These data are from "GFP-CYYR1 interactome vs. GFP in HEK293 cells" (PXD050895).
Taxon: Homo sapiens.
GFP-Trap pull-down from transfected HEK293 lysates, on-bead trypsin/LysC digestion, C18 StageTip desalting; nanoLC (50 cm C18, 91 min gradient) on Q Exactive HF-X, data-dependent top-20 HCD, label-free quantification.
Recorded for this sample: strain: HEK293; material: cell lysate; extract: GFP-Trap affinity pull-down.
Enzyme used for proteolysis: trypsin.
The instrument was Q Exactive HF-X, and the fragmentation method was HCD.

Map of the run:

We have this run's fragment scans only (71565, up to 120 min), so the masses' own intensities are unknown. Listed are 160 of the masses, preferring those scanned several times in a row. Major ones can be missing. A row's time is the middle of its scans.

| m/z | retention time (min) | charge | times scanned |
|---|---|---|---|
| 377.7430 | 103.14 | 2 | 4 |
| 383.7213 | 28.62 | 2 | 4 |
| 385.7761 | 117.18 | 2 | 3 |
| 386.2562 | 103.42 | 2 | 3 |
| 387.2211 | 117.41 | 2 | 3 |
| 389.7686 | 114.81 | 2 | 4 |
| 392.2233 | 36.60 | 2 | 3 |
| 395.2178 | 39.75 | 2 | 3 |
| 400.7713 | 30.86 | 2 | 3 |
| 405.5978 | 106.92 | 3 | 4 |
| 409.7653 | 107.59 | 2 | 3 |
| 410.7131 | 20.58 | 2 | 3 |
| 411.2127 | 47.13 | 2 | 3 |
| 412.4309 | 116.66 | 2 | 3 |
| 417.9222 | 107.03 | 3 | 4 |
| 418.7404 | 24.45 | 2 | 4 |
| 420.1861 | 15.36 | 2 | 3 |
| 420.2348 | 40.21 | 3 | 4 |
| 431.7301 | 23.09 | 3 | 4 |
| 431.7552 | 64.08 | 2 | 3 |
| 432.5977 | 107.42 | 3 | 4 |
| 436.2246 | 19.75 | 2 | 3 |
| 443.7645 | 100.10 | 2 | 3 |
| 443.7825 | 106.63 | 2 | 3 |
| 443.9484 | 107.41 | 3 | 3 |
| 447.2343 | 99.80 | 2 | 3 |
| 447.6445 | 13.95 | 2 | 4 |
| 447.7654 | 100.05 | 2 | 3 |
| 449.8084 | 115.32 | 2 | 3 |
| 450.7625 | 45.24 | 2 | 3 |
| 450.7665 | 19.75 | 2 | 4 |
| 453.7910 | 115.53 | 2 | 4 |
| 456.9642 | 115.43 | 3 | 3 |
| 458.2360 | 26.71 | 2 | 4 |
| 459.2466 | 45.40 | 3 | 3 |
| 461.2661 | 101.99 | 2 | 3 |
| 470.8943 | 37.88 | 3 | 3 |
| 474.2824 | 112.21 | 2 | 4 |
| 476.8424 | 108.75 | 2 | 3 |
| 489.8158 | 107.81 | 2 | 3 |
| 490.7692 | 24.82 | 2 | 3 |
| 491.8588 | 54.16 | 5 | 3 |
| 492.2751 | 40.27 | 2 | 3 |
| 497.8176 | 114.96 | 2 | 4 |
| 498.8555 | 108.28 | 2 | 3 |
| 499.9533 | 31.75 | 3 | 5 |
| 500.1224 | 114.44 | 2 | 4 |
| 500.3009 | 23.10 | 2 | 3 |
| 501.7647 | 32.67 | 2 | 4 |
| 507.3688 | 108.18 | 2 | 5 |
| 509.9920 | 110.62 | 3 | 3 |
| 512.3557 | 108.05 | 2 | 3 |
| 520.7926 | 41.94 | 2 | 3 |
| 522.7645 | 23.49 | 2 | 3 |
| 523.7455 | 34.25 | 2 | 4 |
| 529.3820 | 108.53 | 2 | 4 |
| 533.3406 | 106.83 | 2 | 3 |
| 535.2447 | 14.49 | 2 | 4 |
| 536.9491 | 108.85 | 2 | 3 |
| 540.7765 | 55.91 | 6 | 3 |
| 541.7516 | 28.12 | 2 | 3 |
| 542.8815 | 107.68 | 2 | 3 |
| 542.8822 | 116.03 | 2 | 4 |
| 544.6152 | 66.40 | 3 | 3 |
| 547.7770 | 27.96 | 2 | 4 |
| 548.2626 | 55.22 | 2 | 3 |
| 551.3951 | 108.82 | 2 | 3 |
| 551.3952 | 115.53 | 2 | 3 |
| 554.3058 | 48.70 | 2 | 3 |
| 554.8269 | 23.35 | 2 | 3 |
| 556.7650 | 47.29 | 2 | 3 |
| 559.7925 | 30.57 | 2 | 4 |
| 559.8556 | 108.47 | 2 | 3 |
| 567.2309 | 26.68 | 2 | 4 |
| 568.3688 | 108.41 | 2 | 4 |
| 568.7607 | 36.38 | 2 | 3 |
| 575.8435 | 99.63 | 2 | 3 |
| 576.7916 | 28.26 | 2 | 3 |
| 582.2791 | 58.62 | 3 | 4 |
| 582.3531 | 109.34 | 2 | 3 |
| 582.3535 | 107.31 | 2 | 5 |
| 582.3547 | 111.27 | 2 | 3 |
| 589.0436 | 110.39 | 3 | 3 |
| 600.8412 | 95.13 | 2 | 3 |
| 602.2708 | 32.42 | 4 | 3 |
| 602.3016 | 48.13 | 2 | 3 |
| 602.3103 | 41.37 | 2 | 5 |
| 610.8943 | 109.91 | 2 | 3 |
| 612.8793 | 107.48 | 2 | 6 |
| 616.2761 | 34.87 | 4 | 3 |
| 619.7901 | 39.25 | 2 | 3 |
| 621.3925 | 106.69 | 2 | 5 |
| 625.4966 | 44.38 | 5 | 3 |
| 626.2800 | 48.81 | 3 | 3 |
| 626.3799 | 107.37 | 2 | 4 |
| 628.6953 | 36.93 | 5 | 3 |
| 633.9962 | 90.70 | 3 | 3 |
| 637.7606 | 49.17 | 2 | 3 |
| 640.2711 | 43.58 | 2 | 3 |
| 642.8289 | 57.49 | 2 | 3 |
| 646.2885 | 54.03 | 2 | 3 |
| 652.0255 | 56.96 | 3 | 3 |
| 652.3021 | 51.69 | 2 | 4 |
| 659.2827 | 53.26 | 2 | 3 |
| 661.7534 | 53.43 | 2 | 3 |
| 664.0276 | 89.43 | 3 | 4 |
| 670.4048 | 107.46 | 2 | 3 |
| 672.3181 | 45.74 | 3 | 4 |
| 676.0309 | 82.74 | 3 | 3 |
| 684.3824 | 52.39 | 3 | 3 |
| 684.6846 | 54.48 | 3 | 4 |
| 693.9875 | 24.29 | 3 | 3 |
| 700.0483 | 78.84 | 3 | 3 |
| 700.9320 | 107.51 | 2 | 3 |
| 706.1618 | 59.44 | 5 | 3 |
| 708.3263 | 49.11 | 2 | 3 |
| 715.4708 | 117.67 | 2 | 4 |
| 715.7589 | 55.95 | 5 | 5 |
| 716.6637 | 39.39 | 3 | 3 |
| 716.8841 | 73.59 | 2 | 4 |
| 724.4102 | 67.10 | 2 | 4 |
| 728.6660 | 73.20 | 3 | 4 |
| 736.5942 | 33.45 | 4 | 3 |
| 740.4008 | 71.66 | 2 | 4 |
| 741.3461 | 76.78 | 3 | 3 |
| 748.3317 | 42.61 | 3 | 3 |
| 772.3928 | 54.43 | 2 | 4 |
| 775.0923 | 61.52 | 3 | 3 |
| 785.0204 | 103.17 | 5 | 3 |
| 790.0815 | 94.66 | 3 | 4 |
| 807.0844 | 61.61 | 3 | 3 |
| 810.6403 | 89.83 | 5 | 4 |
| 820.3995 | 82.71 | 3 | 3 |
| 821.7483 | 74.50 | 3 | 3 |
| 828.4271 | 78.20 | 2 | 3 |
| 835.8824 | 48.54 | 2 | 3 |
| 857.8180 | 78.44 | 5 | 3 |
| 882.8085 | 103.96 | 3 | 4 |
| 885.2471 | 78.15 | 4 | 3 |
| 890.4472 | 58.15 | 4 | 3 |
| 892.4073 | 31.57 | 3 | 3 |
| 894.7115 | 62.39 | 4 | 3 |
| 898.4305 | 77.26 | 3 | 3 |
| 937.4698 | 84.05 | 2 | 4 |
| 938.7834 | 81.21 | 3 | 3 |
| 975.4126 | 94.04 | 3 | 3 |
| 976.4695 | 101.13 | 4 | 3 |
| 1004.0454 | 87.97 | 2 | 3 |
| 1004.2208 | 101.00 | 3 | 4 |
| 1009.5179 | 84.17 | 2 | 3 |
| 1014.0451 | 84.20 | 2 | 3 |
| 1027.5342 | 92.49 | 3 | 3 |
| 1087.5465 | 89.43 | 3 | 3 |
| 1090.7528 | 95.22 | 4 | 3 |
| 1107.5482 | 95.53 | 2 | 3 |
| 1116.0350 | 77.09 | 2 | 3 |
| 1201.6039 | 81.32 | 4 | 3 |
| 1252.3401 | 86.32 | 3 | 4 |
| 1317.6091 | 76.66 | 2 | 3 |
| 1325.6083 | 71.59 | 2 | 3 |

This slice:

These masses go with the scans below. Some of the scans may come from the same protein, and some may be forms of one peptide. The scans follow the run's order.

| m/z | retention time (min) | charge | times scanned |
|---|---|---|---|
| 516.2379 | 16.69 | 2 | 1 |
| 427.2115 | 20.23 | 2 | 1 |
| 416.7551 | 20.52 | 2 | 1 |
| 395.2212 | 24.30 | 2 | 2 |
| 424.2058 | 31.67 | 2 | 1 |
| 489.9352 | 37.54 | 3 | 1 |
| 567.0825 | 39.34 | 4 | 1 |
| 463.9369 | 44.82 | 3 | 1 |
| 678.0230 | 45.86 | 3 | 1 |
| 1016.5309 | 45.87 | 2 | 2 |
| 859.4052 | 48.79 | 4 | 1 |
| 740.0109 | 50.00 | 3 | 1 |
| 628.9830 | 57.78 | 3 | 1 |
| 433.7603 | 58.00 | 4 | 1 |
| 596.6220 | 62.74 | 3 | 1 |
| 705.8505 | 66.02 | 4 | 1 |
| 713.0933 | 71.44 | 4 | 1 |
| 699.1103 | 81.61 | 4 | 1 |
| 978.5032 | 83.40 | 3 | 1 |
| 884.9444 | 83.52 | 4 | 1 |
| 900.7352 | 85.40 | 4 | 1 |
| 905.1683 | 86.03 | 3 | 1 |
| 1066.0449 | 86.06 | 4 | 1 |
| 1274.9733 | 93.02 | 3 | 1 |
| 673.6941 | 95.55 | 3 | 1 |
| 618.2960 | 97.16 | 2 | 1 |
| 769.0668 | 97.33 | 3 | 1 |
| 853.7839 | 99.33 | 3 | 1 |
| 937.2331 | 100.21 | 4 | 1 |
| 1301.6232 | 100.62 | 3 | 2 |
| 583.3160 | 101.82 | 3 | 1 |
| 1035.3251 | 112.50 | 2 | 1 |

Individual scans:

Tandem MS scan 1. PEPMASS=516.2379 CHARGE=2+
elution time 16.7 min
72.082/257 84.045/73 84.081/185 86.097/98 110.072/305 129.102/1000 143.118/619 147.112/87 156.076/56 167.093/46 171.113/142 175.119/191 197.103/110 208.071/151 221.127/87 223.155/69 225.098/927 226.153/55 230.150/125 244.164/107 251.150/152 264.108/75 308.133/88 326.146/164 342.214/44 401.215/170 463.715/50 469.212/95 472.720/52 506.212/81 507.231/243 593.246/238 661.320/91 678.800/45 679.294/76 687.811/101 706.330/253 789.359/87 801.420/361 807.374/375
ID: SHTLSGGCGGR
Match probability: 0.99
Protein: Insulin receptor substrate 2 (IRS2, Q9Y4H2)
Identified fragments: 86.097 = imm(L/I), 110.072 = imm(H), 175.119 = y1, 197.103 = a2, 225.098 = b2, 308.133 = b3-H2O, 326.146 = b3, 463.715 = y10-H2O²⁺, 472.720 = y10²⁺, 506.212 = y6, 507.231 = precursor-H2O²⁺, 593.246 = y7, 706.330 = y8, 807.374 = y9

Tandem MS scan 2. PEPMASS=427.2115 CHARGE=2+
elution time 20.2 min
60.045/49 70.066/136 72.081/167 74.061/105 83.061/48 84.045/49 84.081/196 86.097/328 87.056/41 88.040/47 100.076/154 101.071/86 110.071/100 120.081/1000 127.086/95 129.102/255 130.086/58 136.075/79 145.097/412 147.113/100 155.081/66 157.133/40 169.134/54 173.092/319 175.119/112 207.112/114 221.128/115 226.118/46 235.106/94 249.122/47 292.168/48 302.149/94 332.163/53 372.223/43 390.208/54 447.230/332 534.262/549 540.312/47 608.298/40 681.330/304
ID: ATFSGSAGR
Match probability: 0.99
Protein: Insulin receptor substrate 2 (IRS2, Q9Y4H2)
Identified fragments: 60.045 = imm(S), 74.061 = imm(T), 120.081 = imm(F), 145.097 = a2, 155.081 = b2-H2O, 173.092 = b2, 175.119 = y1, 207.112 = int FS-CO, 221.128 = int TF-CO, 235.106 = int FS, 249.122 = int TF, 292.168 = a3, 302.149 = b3-H2O, 332.163 = y7-H2O²⁺, 390.208 = y4, 447.230 = y5, 534.262 = y6, 681.330 = y7

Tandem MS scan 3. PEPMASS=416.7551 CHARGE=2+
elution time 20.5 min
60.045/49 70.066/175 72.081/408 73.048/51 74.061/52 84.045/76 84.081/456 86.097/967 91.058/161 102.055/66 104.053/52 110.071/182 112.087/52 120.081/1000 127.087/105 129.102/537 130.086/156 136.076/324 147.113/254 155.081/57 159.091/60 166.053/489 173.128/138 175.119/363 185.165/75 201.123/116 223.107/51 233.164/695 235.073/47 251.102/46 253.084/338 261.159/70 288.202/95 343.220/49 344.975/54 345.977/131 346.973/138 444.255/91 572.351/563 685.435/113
ID: FITRPAK
Match probability: 0.90
Protein: WD repeat-containing protein 18 (WDR18, Q9BV38)
Identified fragments: 70.066 = imm(P), 74.061 = imm(T), 84.081 = imm(K-NH3), 86.097 = imm(L/I), 112.087 = imm(R-NH3), 120.081 = imm(F), 129.102 = y1-H2O, 130.086 = y1-NH3, 147.113 = y1, 201.123 = y2-NH3, 233.164 = a2, 261.159 = b2, 343.220 = y6²⁺, 572.351 = y5, 685.435 = y6

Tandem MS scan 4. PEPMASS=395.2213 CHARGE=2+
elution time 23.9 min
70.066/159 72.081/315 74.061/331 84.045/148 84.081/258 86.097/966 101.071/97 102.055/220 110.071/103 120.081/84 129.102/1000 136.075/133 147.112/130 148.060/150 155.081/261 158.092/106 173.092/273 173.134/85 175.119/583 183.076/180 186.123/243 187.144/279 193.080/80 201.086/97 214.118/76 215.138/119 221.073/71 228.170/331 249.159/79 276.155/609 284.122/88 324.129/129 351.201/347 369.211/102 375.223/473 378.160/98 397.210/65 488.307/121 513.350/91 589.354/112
ID: EATIVKE
Match probability: 0.99
Protein: Insulin receptor substrate 2 (IRS2, Q9Y4H2)
Identified fragments: 72.081 = imm(V), 74.061 = imm(T), 84.045 = imm(E-H2O), 84.081 = imm(K-NH3), 86.097 = imm(L/I), 102.055 = a1, 148.060 = y1, 173.092 = a2, 183.076 = b2-H2O, 201.086 = b2, 276.155 = y2, 284.122 = b3-H2O, 375.223 = y3, 397.210 = b4-H2O, 488.307 = y4, 589.354 = y5

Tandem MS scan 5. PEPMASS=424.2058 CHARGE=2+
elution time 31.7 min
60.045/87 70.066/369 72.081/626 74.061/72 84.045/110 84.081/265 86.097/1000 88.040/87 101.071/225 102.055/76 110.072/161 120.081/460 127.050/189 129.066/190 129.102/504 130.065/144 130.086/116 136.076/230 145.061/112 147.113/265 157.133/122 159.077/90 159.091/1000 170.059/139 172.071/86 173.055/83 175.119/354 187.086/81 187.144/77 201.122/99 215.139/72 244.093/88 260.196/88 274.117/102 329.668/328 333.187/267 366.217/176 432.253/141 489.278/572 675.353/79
ID: GDWGVASR
Match probability: 0.99
Protein: Uncharacterized protein C9orf40 (C9orf40, Q8IXQ3)
Identified fragments: 60.045 = imm(S), 72.081 = imm(V), 88.040 = imm(D), 145.061 = a2, 159.091 = imm(W), 173.055 = b2, 175.119 = y1, 329.668 = y6-NH3²⁺, 333.187 = y3, 432.253 = y4, 489.278 = y5, 675.353 = y6

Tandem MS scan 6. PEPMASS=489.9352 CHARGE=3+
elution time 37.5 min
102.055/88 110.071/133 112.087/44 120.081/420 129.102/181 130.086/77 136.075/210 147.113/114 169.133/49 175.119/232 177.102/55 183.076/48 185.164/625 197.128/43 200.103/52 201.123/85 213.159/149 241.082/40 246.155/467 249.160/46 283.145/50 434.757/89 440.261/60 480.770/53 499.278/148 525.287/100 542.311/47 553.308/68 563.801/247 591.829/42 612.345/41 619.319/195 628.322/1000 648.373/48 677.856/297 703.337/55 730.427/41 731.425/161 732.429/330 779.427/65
ID: LVEEEVNIPNRR
Match probability: 0.99
Protein: Methionine adenosyltransferase 2 subunit beta (MAT2B, Q9NZL9)
Identified fragments: 102.055 = imm(E), 112.087 = imm(R-NH3), 175.119 = y1, 185.164 = a2, 213.159 = b2, 434.757 = y7²⁺, 499.278 = y8²⁺, 525.287 = y4-NH3, 542.311 = y4, 563.801 = y9²⁺, 619.319 = y10-H2O²⁺, 628.322 = y10²⁺, 677.856 = y11²⁺

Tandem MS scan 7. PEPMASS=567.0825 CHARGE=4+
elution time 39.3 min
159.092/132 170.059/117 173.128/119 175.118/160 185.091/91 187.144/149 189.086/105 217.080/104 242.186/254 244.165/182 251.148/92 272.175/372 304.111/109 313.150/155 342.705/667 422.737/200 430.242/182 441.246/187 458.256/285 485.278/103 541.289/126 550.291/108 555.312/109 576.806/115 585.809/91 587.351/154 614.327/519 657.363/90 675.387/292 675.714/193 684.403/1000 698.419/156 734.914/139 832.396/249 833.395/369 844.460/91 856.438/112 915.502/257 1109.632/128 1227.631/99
ID: LKPPTLIHGQAPSAGLPSQKPK
Match probability: 0.90
Protein: Ran-binding protein 3 (RANBP3, Q9H6Z4)
Identified fragments: 242.186 = b2, 244.165 = y2, 313.150 = int PSQ, 342.705 = y6²⁺, 441.246 = int PSQK, 555.312 = y11²⁺, 587.351 = y5, 675.387 = y20³⁺, 684.403 = y6, 734.914 = b15²⁺, 915.502 = y18²⁺, 1109.632 = y11

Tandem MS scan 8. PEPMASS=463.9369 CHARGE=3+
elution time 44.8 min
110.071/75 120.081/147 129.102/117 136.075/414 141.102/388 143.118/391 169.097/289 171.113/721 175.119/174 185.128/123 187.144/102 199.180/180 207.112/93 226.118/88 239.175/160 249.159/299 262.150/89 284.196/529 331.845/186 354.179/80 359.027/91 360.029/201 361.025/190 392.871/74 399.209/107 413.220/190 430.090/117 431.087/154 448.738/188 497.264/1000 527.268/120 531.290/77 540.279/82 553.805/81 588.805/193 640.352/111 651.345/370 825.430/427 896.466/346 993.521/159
ID: VALLPAGGALQHSR
Match probability: 0.99
Protein: Insulin receptor substrate 2 (IRS2, Q9Y4H2)
Identified fragments: 110.071 = imm(H), 141.102 = int PA-CO, 143.118 = a2, 169.097 = int PA, 171.113 = b2, 175.119 = y1, 185.128 = int AL, 226.118 = int PAG, 262.150 = y2, 284.196 = b3, 354.179 = int PAGGA, 399.209 = y3, 413.220 = y8²⁺, 448.738 = y9²⁺, 497.264 = y10²⁺, 527.268 = y4, 553.805 = y11²⁺, 640.352 = y5, 825.430 = y8, 896.466 = y9, 993.521 = y10

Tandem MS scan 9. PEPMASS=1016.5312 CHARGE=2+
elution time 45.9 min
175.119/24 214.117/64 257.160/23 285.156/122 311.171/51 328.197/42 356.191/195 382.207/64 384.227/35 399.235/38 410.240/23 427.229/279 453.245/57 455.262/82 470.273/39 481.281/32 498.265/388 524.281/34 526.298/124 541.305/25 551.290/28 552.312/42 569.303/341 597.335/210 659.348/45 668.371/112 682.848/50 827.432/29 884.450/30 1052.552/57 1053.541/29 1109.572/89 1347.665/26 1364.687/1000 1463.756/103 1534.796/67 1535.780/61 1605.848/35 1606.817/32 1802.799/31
ID: AAAAAAAAVPSAGPAGPAPTSAAGR
Match probability: 0.99
Protein: Insulin receptor substrate 2 (IRS2, Q9Y4H2)
Identified fragments: 175.119 = y1, 214.117 = b3, 257.160 = a4, 285.156 = b4, 328.197 = a5, 356.191 = b5, 399.235 = a6, 427.229 = b6, 470.273 = a7, 498.265 = b7, 541.305 = a8, 551.290 = b8-H2O, 569.303 = b8, 659.348 = y7, 668.371 = b9, 682.848 = y16²⁺, 827.432 = y9, 884.450 = y10, 1052.552 = y12, 1109.572 = y13, 1347.665 = y16-NH3, 1364.687 = y16, 1463.756 = y17, 1534.796 = y18, 1605.848 = y19

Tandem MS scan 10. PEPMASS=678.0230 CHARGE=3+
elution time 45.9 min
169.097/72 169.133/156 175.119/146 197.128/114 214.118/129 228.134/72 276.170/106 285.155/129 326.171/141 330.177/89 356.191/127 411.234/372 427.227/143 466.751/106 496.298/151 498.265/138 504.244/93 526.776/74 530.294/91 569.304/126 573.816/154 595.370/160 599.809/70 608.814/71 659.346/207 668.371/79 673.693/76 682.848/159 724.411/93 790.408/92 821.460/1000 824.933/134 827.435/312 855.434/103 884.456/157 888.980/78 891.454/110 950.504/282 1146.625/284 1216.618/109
The same neutral mass as scan 9, in a different charge state and at about the same time. The peaks in common include scan 9's b7, b8, b9, y1, y7, y9, y10 and y16²⁺.
ID: AAAAAAAAVPSAGPAGPAPTSAAGR
Match probability: 0.99
Protein: Insulin receptor substrate 2 (IRS2, Q9Y4H2)
Identified fragments: 175.119 = y1, 214.118 = b3, 285.155 = b4, 330.177 = y7²⁺, 356.191 = b5, 427.227 = b6, 498.265 = b7, 526.776 = y12²⁺, 569.304 = b8, 659.346 = y7, 668.371 = b9, 682.848 = y16²⁺, 827.435 = y9, 884.456 = y10

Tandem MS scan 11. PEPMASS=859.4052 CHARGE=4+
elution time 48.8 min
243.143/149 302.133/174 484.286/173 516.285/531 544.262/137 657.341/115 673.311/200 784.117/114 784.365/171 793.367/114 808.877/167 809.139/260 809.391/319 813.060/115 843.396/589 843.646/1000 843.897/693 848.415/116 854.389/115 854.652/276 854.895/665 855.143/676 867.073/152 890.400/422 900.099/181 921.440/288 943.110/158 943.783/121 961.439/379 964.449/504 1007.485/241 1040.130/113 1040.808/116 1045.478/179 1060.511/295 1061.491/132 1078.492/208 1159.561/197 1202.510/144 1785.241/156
ID: SDVNKEYYTQNMEREISNSDGTRPVGM[Oxidation]LGK
Match probability: 0.60
Runners-up: none of these, 0.40
Protein: Pre-mRNA-splicing factor RBM22 (RBM22, Q9NW64), if the peptide is right
Identified fragments: 302.133 = b3, 484.286 = y10-CH4SO²⁺, 516.285 = y10²⁺, 544.262 = b5, 673.311 = b6, 784.117 = y27⁴⁺, 784.365 = y27⁴⁺ 13C, 843.396 = precursor-CH4SO⁴⁺, 843.646 = precursor-CH4SO⁴⁺ 13C, 843.897 = precursor-CH4SO⁴⁺ 13C2, 854.895 = precursor-H2O⁴⁺, 855.143 = precursor-NH3⁴⁺, 867.073 = y23³⁺, 921.440 = y24³⁺, 964.449 = y25³⁺, 1040.130 = b27³⁺, 1202.510 = b20²⁺

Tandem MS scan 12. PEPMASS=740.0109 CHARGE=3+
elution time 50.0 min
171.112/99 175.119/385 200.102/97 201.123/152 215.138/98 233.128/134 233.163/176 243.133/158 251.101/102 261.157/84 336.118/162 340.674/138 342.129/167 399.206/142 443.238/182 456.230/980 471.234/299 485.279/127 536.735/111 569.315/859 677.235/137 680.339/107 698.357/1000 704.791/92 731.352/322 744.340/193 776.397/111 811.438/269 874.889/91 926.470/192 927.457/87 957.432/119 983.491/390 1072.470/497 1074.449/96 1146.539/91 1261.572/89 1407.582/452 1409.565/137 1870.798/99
ID: VAYHPYPEDYGDIEIGSHR
Match probability: 0.99
Protein: Insulin receptor substrate 2 (IRS2, Q9Y4H2)
Identified fragments: 171.112 = b2, 175.119 = y1, 215.138 = int IE-CO, 243.133 = int IE, 336.118 = int DYG, 340.674 = y6-H2O²⁺, 342.129 = int PED, 399.206 = y3, 443.238 = a4, 456.230 = y4, 471.234 = b4, 536.735 = b9²⁺, 569.315 = y5, 677.235 = int PEDYGD, 680.339 = y6-H2O, 698.357 = y6, 731.352 = b6, 744.340 = y13²⁺, 811.438 = y7, 926.470 = y8, 957.432 = b8, 983.491 = y9, 1072.470 = b9, 1146.539 = y10, 1261.572 = y11, 1407.582 = b12

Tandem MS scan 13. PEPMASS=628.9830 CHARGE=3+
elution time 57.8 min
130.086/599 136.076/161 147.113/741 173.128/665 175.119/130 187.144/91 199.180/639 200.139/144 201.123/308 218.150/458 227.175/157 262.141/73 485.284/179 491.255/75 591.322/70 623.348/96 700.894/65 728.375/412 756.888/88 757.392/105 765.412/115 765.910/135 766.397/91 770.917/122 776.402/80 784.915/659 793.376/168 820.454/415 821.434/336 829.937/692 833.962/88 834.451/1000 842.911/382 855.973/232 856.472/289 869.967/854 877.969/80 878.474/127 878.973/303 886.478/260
ID: TVVTVRDGMSVYDSLDK
Match probability: 0.90
Protein: Serine/threonine-protein kinase A-Raf (ARAF, P10398)
Identified fragments: 130.086 = y1-NH3, 136.076 = imm(Y), 147.113 = y1, 173.128 = a2, 201.123 = b2, 262.141 = y2, 793.376 = y14²⁺, 842.911 = y15²⁺

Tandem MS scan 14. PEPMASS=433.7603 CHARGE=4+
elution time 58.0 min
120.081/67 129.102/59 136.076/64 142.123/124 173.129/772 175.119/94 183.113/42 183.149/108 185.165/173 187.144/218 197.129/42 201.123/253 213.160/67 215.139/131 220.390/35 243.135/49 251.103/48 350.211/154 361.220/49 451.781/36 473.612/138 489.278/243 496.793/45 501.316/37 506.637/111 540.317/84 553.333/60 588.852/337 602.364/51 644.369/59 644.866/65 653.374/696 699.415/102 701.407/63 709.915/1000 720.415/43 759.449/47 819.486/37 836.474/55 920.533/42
ID: ITVLEALRHPIQVSR
Match probability: 0.99
Protein: ATPase family AAA domain-containing protein 3A (ATAD3A, Q9NVI7) (or a close relative)
Identified fragments: 173.129 = int TV-CO, 175.119 = y1, 183.113 = int TV-H2O, 185.165 = int VL-CO, 187.144 = a2, 197.129 = b2-H2O, 201.123 = int TV, 213.160 = int VL, 215.139 = b2, 243.135 = int LE, 350.211 = y6²⁺, 361.220 = y3, 473.612 = y12³⁺, 489.278 = y4, 496.793 = y8²⁺, 506.637 = y13³⁺, 540.317 = y14³⁺, 553.333 = y9²⁺, 588.852 = y10²⁺, 602.364 = y5, 644.369 = y11-H2O²⁺, 644.866 = y11-NH3²⁺, 653.374 = y11²⁺, 699.415 = y6, 701.407 = y12-NH3²⁺, 709.915 = y12²⁺, 759.449 = y13²⁺, 836.474 = y7

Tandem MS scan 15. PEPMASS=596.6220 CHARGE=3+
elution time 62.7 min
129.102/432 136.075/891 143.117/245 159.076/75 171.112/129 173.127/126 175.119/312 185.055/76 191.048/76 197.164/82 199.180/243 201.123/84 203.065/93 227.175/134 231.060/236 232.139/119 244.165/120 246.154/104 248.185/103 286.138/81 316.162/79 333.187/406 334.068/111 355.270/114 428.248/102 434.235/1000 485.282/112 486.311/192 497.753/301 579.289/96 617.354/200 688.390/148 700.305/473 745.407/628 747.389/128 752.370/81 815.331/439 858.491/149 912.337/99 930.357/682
ID: KLLMMAGIDDCYTSAR
Match probability: 0.99
Protein: Small ribosomal subunit protein uS5 (RPS2, P15880)
Identified fragments: 136.075 = imm(Y), 143.117 = int GI-CO, 159.076 = int SA, 171.112 = int GI, 175.119 = y1, 199.180 = int LL-CO, 203.065 = int DD-CO, 227.175 = int LL, 231.060 = int DD, 246.154 = y2, 286.138 = int GID, 316.162 = y3-NH3, 333.187 = y3, 334.068 = int DDC, 355.270 = b3, 434.235 = y4, 486.311 = b4, 579.289 = y5-H2O, 617.354 = b5, 688.390 = b6, 700.305 = y6, 745.407 = b7, 815.331 = y7, 858.491 = b8, 930.357 = y8

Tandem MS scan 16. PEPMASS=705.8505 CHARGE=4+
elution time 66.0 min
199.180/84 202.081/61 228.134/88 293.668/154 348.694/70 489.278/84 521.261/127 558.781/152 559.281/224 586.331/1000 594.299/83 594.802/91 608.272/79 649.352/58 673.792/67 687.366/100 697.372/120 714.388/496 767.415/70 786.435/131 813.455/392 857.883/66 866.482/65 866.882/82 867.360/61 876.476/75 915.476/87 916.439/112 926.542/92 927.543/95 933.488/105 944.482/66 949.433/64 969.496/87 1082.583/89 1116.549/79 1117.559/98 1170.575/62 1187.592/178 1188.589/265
ID: TREGNDLYHEMIESGVINLKDATSK
Match probability: 0.90
Protein: ATP synthase F(1) complex subunit beta, mitochondrial (ATP5F1B, P06576)
Identified fragments: 608.272 = b10²⁺, 649.352 = y6, 673.792 = b11²⁺, 857.883 = b15-H2O²⁺, 866.882 = b15²⁺, 876.476 = y8, 949.433 = b8

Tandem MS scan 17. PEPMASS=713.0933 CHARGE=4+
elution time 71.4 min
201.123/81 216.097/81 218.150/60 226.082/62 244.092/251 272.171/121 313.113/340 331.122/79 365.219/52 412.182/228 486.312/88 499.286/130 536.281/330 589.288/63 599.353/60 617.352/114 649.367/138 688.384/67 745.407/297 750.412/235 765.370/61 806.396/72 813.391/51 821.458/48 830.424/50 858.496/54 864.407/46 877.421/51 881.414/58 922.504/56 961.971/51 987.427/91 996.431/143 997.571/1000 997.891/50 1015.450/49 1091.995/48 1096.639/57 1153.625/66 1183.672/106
ID: KLLMM[Oxidation]AGIDDCYT[Dehydrated]SARGCTATLGNFAK
Match probability: 0.10
Runners-up: KLLMM[Oxidation]AGID[Dehydrated]DCYTSARGCTATLGNFAK, 0.10; KLLMM[Oxidation]AGIDD[Dehydrated]CYTSARGCTATLGNFAK, 0.10; KLLMM[Oxidation]AGIDDCYTS[Dehydrated]ARGCTATLGNFAK, 0.05; none of these, 0.65
The site of the modification is ambiguous.
Protein: Small ribosomal subunit protein uS5 (RPS2, P15880), if the peptide is right
Identified fragments for the first candidate: 201.123 = y2-NH3, 218.150 = y2, 365.219 = y3, 486.312 = b4, 536.281 = y5, 649.367 = y6, 750.412 = y7, 813.391 = y16-NH3²⁺, 821.458 = y8, 864.407 = y17-H2O²⁺, 922.504 = y9, 1091.995 = b21-H2O²⁺

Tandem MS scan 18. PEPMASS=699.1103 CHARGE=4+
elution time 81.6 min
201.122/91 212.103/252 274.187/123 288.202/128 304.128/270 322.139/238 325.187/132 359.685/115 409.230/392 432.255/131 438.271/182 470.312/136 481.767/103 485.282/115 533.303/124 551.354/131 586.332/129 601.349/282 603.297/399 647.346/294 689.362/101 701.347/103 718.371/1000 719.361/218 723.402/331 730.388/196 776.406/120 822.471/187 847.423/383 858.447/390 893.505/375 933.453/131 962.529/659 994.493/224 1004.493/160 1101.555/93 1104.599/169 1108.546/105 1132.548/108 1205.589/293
ID: RLSLMEQVSGVEAFLQASQPPDPHR isolated at M+1
Match probability: 0.90
Protein: Insulin receptor substrate 2 (IRS2, Q9Y4H2)
Identified fragments: 359.685 = y6²⁺, 409.230 = y3, 470.312 = b4, 601.349 = b5, 603.297 = y5-H2O, 718.371 = y6, 730.388 = b6, 858.447 = b7, 933.453 = y8, 1004.493 = y9, 1101.555 = b10, 1132.548 = y10

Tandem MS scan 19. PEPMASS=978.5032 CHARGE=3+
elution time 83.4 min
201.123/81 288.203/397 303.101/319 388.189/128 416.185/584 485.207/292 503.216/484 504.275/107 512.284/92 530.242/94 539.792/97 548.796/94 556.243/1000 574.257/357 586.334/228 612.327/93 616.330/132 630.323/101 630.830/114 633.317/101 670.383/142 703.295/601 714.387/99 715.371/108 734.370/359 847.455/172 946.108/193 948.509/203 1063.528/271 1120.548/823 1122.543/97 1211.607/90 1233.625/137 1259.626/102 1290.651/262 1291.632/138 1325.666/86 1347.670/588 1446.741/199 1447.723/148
ID: LDPPEDKTITTLYVGGLGDTITETDLR
Match probability: 0.99
Protein: Pre-mRNA-splicing factor RBM22 (RBM22, Q9NW64)
Identified fragments: 201.123 = a2, 288.203 = y2, 504.275 = y4, 633.317 = y5, 715.371 = y14-NH3²⁺, 734.370 = y6, 847.455 = y7, 948.509 = y8, 1063.528 = y9, 1120.548 = y10, 1211.607 = b11, 1233.625 = y11, 1290.651 = y12, 1347.670 = y13, 1446.741 = y14

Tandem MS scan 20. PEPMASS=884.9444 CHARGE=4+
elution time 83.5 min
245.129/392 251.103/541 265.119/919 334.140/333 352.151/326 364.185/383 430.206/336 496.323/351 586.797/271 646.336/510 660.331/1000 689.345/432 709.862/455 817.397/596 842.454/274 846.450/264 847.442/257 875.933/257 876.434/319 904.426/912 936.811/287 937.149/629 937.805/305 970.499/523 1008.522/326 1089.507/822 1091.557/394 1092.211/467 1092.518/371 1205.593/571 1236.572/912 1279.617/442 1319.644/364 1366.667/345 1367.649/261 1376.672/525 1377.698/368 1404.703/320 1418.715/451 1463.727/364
ID: TYSYLTPDLWKETVFTKSPYQEFTDHLVK
Match probability: 0.90
Protein: Small ribosomal subunit protein uS5 (RPS2, P15880)
Identified fragments: 265.119 = b2, 334.140 = b3-H2O, 352.151 = b3, 364.185 = int SYL, 496.323 = y4, 842.454 = y7-NH3, 936.811 = y23³⁺, 937.149 = y23³⁺ 13C, 970.499 = y24³⁺, 1091.557 = y27³⁺, 1279.617 = y10, 1376.672 = y11, 1404.703 = y23²⁺, 1463.727 = y12

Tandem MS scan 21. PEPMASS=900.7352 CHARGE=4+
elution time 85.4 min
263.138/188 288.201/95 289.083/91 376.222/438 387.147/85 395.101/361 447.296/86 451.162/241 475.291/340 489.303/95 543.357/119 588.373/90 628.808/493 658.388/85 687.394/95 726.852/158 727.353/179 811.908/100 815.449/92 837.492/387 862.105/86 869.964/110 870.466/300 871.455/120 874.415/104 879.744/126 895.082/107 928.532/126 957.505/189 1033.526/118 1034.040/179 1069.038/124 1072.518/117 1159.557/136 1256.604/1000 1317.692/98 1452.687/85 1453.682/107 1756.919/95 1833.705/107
ID: VIYVLPMLTIKEDKGTGVVTSVPSDSPDDIAALR
Match probability: 0.90
Protein: Leucine--tRNA ligase, cytoplasmic (LARS1, Q9P2J5)
Identified fragments: 263.138 = int YV, 288.201 = y2, 376.222 = b3, 447.296 = a4, 475.291 = b4, 489.303 = int IYVL, 543.357 = y5, 588.373 = b5, 628.808 = y12²⁺, 658.388 = y6, 870.466 = y8, 871.455 = y17²⁺, 957.505 = y9, 1034.040 = y21-H2O²⁺, 1072.518 = y10, 1159.557 = y11, 1256.604 = y12

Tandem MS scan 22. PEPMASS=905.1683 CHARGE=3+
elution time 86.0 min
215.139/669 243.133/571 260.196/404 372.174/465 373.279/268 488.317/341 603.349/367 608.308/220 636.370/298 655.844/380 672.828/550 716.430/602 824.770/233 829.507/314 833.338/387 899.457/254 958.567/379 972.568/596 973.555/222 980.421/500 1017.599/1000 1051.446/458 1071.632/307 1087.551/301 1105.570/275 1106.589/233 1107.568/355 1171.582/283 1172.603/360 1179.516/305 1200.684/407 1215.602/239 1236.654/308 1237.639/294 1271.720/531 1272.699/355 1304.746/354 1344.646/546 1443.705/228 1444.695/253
ID: LGDKIHGFTVNQVTSVPELFLTAVK
Match probability: 0.60
Runners-up: none of these, 0.40
Protein: Presequence protease, mitochondrial (PITRM1, Q5JRX3), if the peptide is right
Identified fragments: 655.844 = b12²⁺, 1017.599 = y9, 1304.746 = y12
Probable second peptide in the scan: LEEMVTRLDQEVAEVDKNIELLK, 3+, precursor 905.48. Ions: 243.133 = b2, 260.196 = y2, 372.174 = b3, 373.279 = y3, 972.568 = y8, 1087.551 = b9, 1200.684 = y10, 1215.602 = b10, 1271.720 = y11, 1344.646 = b11

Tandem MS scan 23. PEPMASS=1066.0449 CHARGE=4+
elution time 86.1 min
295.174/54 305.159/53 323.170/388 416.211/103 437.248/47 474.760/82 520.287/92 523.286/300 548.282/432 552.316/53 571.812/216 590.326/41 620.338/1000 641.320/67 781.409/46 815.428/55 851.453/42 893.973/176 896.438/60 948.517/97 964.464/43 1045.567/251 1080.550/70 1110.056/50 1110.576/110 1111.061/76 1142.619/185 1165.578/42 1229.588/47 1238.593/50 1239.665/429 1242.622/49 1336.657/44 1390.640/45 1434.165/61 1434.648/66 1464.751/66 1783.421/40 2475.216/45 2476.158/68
ID: ETSAGFQNGLNYIAIDVREEPGLPPQPQPPPPPLPQPGDK
Match probability: 0.60
Runners-up: none of these, 0.40
Protein: Insulin receptor substrate 2 (IRS2, Q9Y4H2), if the peptide is right
Identified fragments: 323.170 = int PPQ, 416.211 = y4, 474.760 = y9²⁺, 523.286 = y10²⁺, 548.282 = int PPQPQ, 571.812 = y11²⁺, 590.326 = int PGLPPQ, 620.338 = y12²⁺, 641.320 = y6, 851.453 = y8, 893.973 = y17²⁺, 948.517 = y9, 1045.567 = y10, 1142.619 = y11, 1229.588 = b23-NH3²⁺, 1239.665 = y12, 2475.216 = b23

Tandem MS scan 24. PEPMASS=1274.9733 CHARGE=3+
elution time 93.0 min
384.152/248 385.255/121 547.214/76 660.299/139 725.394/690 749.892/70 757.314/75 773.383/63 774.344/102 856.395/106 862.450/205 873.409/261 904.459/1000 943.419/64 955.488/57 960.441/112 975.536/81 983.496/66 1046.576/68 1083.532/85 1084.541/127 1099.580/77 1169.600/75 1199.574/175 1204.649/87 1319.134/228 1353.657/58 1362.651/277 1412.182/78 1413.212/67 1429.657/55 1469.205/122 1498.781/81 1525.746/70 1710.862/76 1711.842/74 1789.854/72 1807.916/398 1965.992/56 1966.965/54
ID: LLPNGDYLNVSPSDAVTTGTPPDFFSAALHPGGEPLR
Match probability: 0.90
Protein: Insulin receptor substrate 2 (IRS2, Q9Y4H2)
Identified fragments: 384.152 = int PNGD, 385.255 = y3, 547.214 = int PNGDY, 660.299 = int PNGDYL, 725.394 = y7, 749.892 = y14²⁺, 773.383 = b7, 862.450 = y8, 904.459 = y17²⁺, 975.536 = y9, 983.496 = y19²⁺, 1046.576 = y10, 1084.541 = y21²⁺, 1099.580 = b10, 1169.600 = y23²⁺, 1199.574 = y35³⁺, 1204.649 = y12, 1319.134 = y26²⁺, 1353.657 = b13-NH3, 1362.651 = y27²⁺, 1412.182 = y28²⁺, 1469.205 = y29²⁺, 1498.781 = y14, 1525.746 = y30²⁺, 1710.862 = y16, 1789.854 = y35-H2O²⁺, 1807.916 = y17, 1965.992 = y19

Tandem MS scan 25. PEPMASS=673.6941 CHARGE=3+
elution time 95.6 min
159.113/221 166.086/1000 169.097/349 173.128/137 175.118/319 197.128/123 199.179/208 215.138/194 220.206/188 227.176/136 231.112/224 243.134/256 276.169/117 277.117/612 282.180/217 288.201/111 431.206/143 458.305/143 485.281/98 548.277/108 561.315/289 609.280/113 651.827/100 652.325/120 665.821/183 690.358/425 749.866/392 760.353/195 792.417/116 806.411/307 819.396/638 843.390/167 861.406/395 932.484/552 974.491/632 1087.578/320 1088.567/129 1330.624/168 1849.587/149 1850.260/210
ID: DRYLPDTLLLEECGLLR
Match probability: 0.90
Protein: Catechol O-methyltransferase (COMT, P21964)
Identified fragments: 175.118 = y1, 197.128 = int TL-H2O, 199.179 = int LL-CO, 215.138 = int TL, 227.176 = int LL, 243.134 = int LE, 288.201 = y2, 431.206 = b7²⁺, 458.305 = y4, 548.277 = b4, 561.315 = y5, 690.358 = y6, 760.353 = b6, 819.396 = y7, 843.390 = b7-H2O, 861.406 = b7, 932.484 = y8, 974.491 = b8, 1087.578 = b9

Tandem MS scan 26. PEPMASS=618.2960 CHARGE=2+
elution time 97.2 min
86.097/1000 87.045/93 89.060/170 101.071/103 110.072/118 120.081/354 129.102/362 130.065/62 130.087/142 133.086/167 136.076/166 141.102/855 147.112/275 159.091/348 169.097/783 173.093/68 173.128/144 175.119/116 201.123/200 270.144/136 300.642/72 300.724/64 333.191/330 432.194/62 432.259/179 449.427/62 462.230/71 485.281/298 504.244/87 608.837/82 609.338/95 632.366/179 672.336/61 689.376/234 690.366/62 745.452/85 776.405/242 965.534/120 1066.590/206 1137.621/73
ID: unidentified

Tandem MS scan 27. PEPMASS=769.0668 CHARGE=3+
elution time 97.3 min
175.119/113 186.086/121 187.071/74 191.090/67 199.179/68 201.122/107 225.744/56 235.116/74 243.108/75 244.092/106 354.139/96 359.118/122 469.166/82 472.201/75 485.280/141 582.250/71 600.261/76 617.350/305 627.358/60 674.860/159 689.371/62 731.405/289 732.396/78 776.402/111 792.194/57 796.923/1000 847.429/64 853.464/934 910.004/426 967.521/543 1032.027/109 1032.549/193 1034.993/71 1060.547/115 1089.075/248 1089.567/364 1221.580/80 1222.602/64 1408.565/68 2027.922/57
ID: GAGGEDLIMLDIYAIEELRAR
Match probability: 0.99
Protein: Alanine--tRNA ligase, cytoplasmic (AARS1, P49588)
Identified fragments: 175.119 = y1, 186.086 = b3, 187.071 = int GE, 243.108 = b4, 244.092 = int GGE, 354.139 = b5-H2O, 359.118 = int GGED, 469.166 = b6-H2O, 582.250 = b7-H2O, 600.261 = b7, 617.350 = y10²⁺, 627.358 = y5-NH3, 674.860 = y11²⁺, 731.405 = y12²⁺, 796.923 = y13²⁺, 853.464 = y14²⁺, 910.004 = y15²⁺, 967.521 = y16²⁺, 1032.027 = y17²⁺, 1060.547 = y18²⁺, 1089.075 = y19²⁺, 1089.567 = y19²⁺ 13C

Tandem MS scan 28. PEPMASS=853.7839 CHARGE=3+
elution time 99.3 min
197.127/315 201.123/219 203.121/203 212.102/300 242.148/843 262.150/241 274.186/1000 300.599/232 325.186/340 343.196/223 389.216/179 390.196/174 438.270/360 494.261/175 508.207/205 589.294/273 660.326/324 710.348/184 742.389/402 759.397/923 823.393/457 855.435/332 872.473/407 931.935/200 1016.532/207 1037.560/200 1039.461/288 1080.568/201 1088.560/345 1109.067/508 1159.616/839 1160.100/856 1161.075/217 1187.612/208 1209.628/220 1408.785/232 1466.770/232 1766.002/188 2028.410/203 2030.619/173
ID: AAVTGQDEAIRFLVSELGVDVDVR
Match probability: 0.90
Protein: Ankyrin repeat domain-containing protein 16 (ANKRD16, Q6P6B7)
Identified fragments: 201.123 = int VT, 242.148 = b3, 274.186 = y2, 325.186 = b4-H2O, 343.196 = b4, 389.216 = y3, 759.397 = y7, 872.473 = y8, 1016.532 = y18²⁺, 1080.568 = y19²⁺, 1088.560 = y10, 1109.067 = y20²⁺, 1159.616 = y21²⁺, 1187.612 = y11

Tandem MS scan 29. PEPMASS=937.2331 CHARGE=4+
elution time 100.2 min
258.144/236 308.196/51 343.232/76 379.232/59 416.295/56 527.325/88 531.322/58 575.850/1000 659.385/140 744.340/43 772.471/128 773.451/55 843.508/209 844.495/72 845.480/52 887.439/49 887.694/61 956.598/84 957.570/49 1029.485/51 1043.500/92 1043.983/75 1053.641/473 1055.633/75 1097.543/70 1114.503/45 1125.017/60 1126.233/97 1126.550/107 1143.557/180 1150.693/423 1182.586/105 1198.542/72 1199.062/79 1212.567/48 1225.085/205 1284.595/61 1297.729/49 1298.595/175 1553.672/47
ID: SLGLSDEEIVKFSEAEHWLDYFPPLAIQDLKR
Match probability: 0.90
Protein: Leucine--tRNA ligase, cytoplasmic (LARS1, Q9P2J5)
Identified fragments: 258.144 = b3, 308.196 = int PPL, 379.232 = int PPLA, 416.295 = y3, 527.325 = y9²⁺, 531.322 = y4, 575.850 = y10²⁺, 659.385 = y5, 772.471 = y6, 843.508 = y7, 956.598 = y8, 1029.485 = b18²⁺, 1053.641 = y9, 1143.557 = b20²⁺, 1150.693 = y10, 1182.586 = y30³⁺, 1225.085 = b21²⁺, 1298.595 = b22²⁺

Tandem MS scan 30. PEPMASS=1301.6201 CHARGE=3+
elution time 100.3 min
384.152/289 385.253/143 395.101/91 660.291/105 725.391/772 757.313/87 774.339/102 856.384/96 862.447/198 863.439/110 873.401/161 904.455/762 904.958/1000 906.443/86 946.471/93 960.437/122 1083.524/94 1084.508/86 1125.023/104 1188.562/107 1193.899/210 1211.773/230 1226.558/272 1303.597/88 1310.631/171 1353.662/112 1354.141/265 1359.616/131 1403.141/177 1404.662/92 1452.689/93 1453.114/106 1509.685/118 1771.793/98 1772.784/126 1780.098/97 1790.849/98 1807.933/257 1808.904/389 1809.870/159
ID: LLPNGDYLNVS[Phospho]PSDAVTTGTPPDFFSAALHPGGEPLR
Match probability: 0.35
Runners-up: LLPNGDYLNVSPS[Phospho]DAVTTGTPPDFFSAALHPGGEPLR, 0.10; LLPNGDYLNVSPSDAVTTGT[Phospho]PPDFFSAALHPGGEPLR, 0.05; none of these, 0.50
The site of the modification is ambiguous.
Protein: Insulin receptor substrate 2 (IRS2, Q9Y4H2), if the peptide is right
Identified fragments for the first candidate: 384.152 = int PNGD, 385.253 = y3, 660.291 = int PNGDYL, 725.391 = y7, 862.447 = y8, 904.455 = y17²⁺, 904.958 = y17²⁺ 13C, 946.471 = y18-NH3²⁺, 1310.631 = y26-NH3²⁺, 1353.662 = y27-H3PO4²⁺

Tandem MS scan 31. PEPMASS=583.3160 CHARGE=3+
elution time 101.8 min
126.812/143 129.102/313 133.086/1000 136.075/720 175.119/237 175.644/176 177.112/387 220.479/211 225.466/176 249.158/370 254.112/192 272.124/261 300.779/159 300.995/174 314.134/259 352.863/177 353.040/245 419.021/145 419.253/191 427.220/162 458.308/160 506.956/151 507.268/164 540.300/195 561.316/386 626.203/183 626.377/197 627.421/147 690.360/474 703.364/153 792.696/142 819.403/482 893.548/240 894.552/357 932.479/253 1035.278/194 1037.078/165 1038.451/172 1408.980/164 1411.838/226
Against scan 25, this peptide measures about 271.13 Da lighter. Recurring here: that scan's y1, y4, y5, y6, y7 and y8. Moved by the same mass: scan 25's b8 to 703.364 (b6 here).
ID: YLPDTLLLEECGLLR
Match probability: 0.99
Protein: Catechol O-methyltransferase (COMT, P21964)
Identified fragments: 136.075 = imm(Y), 175.119 = y1, 249.158 = a2, 314.134 = int PDT, 427.220 = int LPDT, 458.308 = y4, 540.300 = int PDTLL, 561.316 = y5, 690.360 = y6, 703.364 = b6, 819.403 = y7, 932.479 = y8

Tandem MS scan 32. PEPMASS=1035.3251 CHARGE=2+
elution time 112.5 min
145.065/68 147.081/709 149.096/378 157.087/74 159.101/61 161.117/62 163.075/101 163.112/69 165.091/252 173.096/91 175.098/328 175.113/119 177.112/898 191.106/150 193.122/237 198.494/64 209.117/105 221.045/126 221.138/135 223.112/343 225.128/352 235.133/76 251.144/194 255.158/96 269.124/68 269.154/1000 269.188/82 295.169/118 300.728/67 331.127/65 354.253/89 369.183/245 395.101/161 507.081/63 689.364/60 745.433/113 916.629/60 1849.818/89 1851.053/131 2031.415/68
ID: not identified

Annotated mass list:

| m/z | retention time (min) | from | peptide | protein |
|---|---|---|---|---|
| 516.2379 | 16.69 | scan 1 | SHTLSGGCGGR | IRS2 |
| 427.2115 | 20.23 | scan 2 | ATFSGSAGR | IRS2 |
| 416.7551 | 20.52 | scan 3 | FITRPAK | WDR18 |
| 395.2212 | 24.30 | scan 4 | EATIVKE | IRS2 |
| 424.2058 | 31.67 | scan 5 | GDWGVASR | C9orf40 |
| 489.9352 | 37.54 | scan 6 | LVEEEVNIPNRR | MAT2B |
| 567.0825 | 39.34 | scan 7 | LKPPTLIHGQAPSAGLPSQKPK | RANBP3 |
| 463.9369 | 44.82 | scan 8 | VALLPAGGALQHSR | IRS2 |
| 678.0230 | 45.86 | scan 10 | AAAAAAAAVPSAGPAGPAPTSAAGR | IRS2 |
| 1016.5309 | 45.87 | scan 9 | AAAAAAAAVPSAGPAGPAPTSAAGR | IRS2 |
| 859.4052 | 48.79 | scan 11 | SDVNKEYYTQNMEREISNSDGTRPVGM[Oxidation]LGK (uncertain) | RBM22, if the peptide is right |
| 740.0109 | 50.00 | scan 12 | VAYHPYPEDYGDIEIGSHR | IRS2 |
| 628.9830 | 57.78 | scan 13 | TVVTVRDGMSVYDSLDK | ARAF |
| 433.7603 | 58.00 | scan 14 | ITVLEALRHPIQVSR | ATAD3A (or a close relative) |
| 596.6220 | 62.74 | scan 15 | KLLMMAGIDDCYTSAR | RPS2 |
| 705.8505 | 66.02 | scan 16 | TREGNDLYHEMIESGVINLKDATSK | ATP5F1B |
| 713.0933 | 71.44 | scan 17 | KLLMM[Oxidation]AGIDDCYT[Dehydrated]SARGCTATLGNFAK (only a guess) | RPS2, if the peptide is right |
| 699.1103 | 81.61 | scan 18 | RLSLMEQVSGVEAFLQASQPPDPHR isolated at M+1 | IRS2 |
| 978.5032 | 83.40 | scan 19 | LDPPEDKTITTLYVGGLGDTITETDLR | RBM22 |
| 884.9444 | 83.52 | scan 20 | TYSYLTPDLWKETVFTKSPYQEFTDHLVK | RPS2 |
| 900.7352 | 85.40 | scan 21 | VIYVLPMLTIKEDKGTGVVTSVPSDSPDDIAALR | LARS1 |
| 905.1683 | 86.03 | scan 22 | LGDKIHGFTVNQVTSVPELFLTAVK (uncertain) | PITRM1, if the peptide is right |
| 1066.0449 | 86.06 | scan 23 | ETSAGFQNGLNYIAIDVREEPGLPPQPQPPPPPLPQPGDK (uncertain) | IRS2, if the peptide is right |
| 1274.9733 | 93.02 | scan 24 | LLPNGDYLNVSPSDAVTTGTPPDFFSAALHPGGEPLR | IRS2 |
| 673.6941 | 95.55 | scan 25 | DRYLPDTLLLEECGLLR | COMT |
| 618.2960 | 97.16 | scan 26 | unassigned | - |
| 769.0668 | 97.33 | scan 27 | GAGGEDLIMLDIYAIEELRAR | AARS1 |
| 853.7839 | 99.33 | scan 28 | AAVTGQDEAIRFLVSELGVDVDVR | ANKRD16 |
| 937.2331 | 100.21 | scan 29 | SLGLSDEEIVKFSEAEHWLDYFPPLAIQDLKR | LARS1 |
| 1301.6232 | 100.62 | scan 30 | LLPNGDYLNVS[Phospho]PSDAVTTGTPPDFFSAALHPGGEPLR (only a guess) | IRS2, if the peptide is right |
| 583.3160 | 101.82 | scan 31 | YLPDTLLLEECGLLR | COMT |
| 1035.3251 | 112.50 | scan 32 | unassigned | - |

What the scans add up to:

- Scans 1, 2, 4, 8, 9, 10, 12, 18 and 24: 8 peptides of Insulin receptor substrate 2 (IRS2, Q9Y4H2). These scans cover residues 402-412, 416-429, 603-611, 623-641, 694-718, 760-796, 1107-1131 and 1332-1338 of its 1338 residues. Scans 23 and 30 may belong here too.
- Scans 15 and 20: 2 peptides of Small ribosomal subunit protein uS5 (RPS2, P15880). These scans cover residues 212-227 and 247-275 of its 293 residues. Scan 17 may belong here too.
- Scans 21 and 29: 2 peptides of Leucine--tRNA ligase, cytoplasmic (LARS1, Q9P2J5). These scans cover residues 163-194 and 371-404 of its 1176 residues.
- Scans 25 and 31: 2 peptides of Catechol O-methyltransferase (COMT, P21964). These scans cover residues 195-211 of its 271 residues.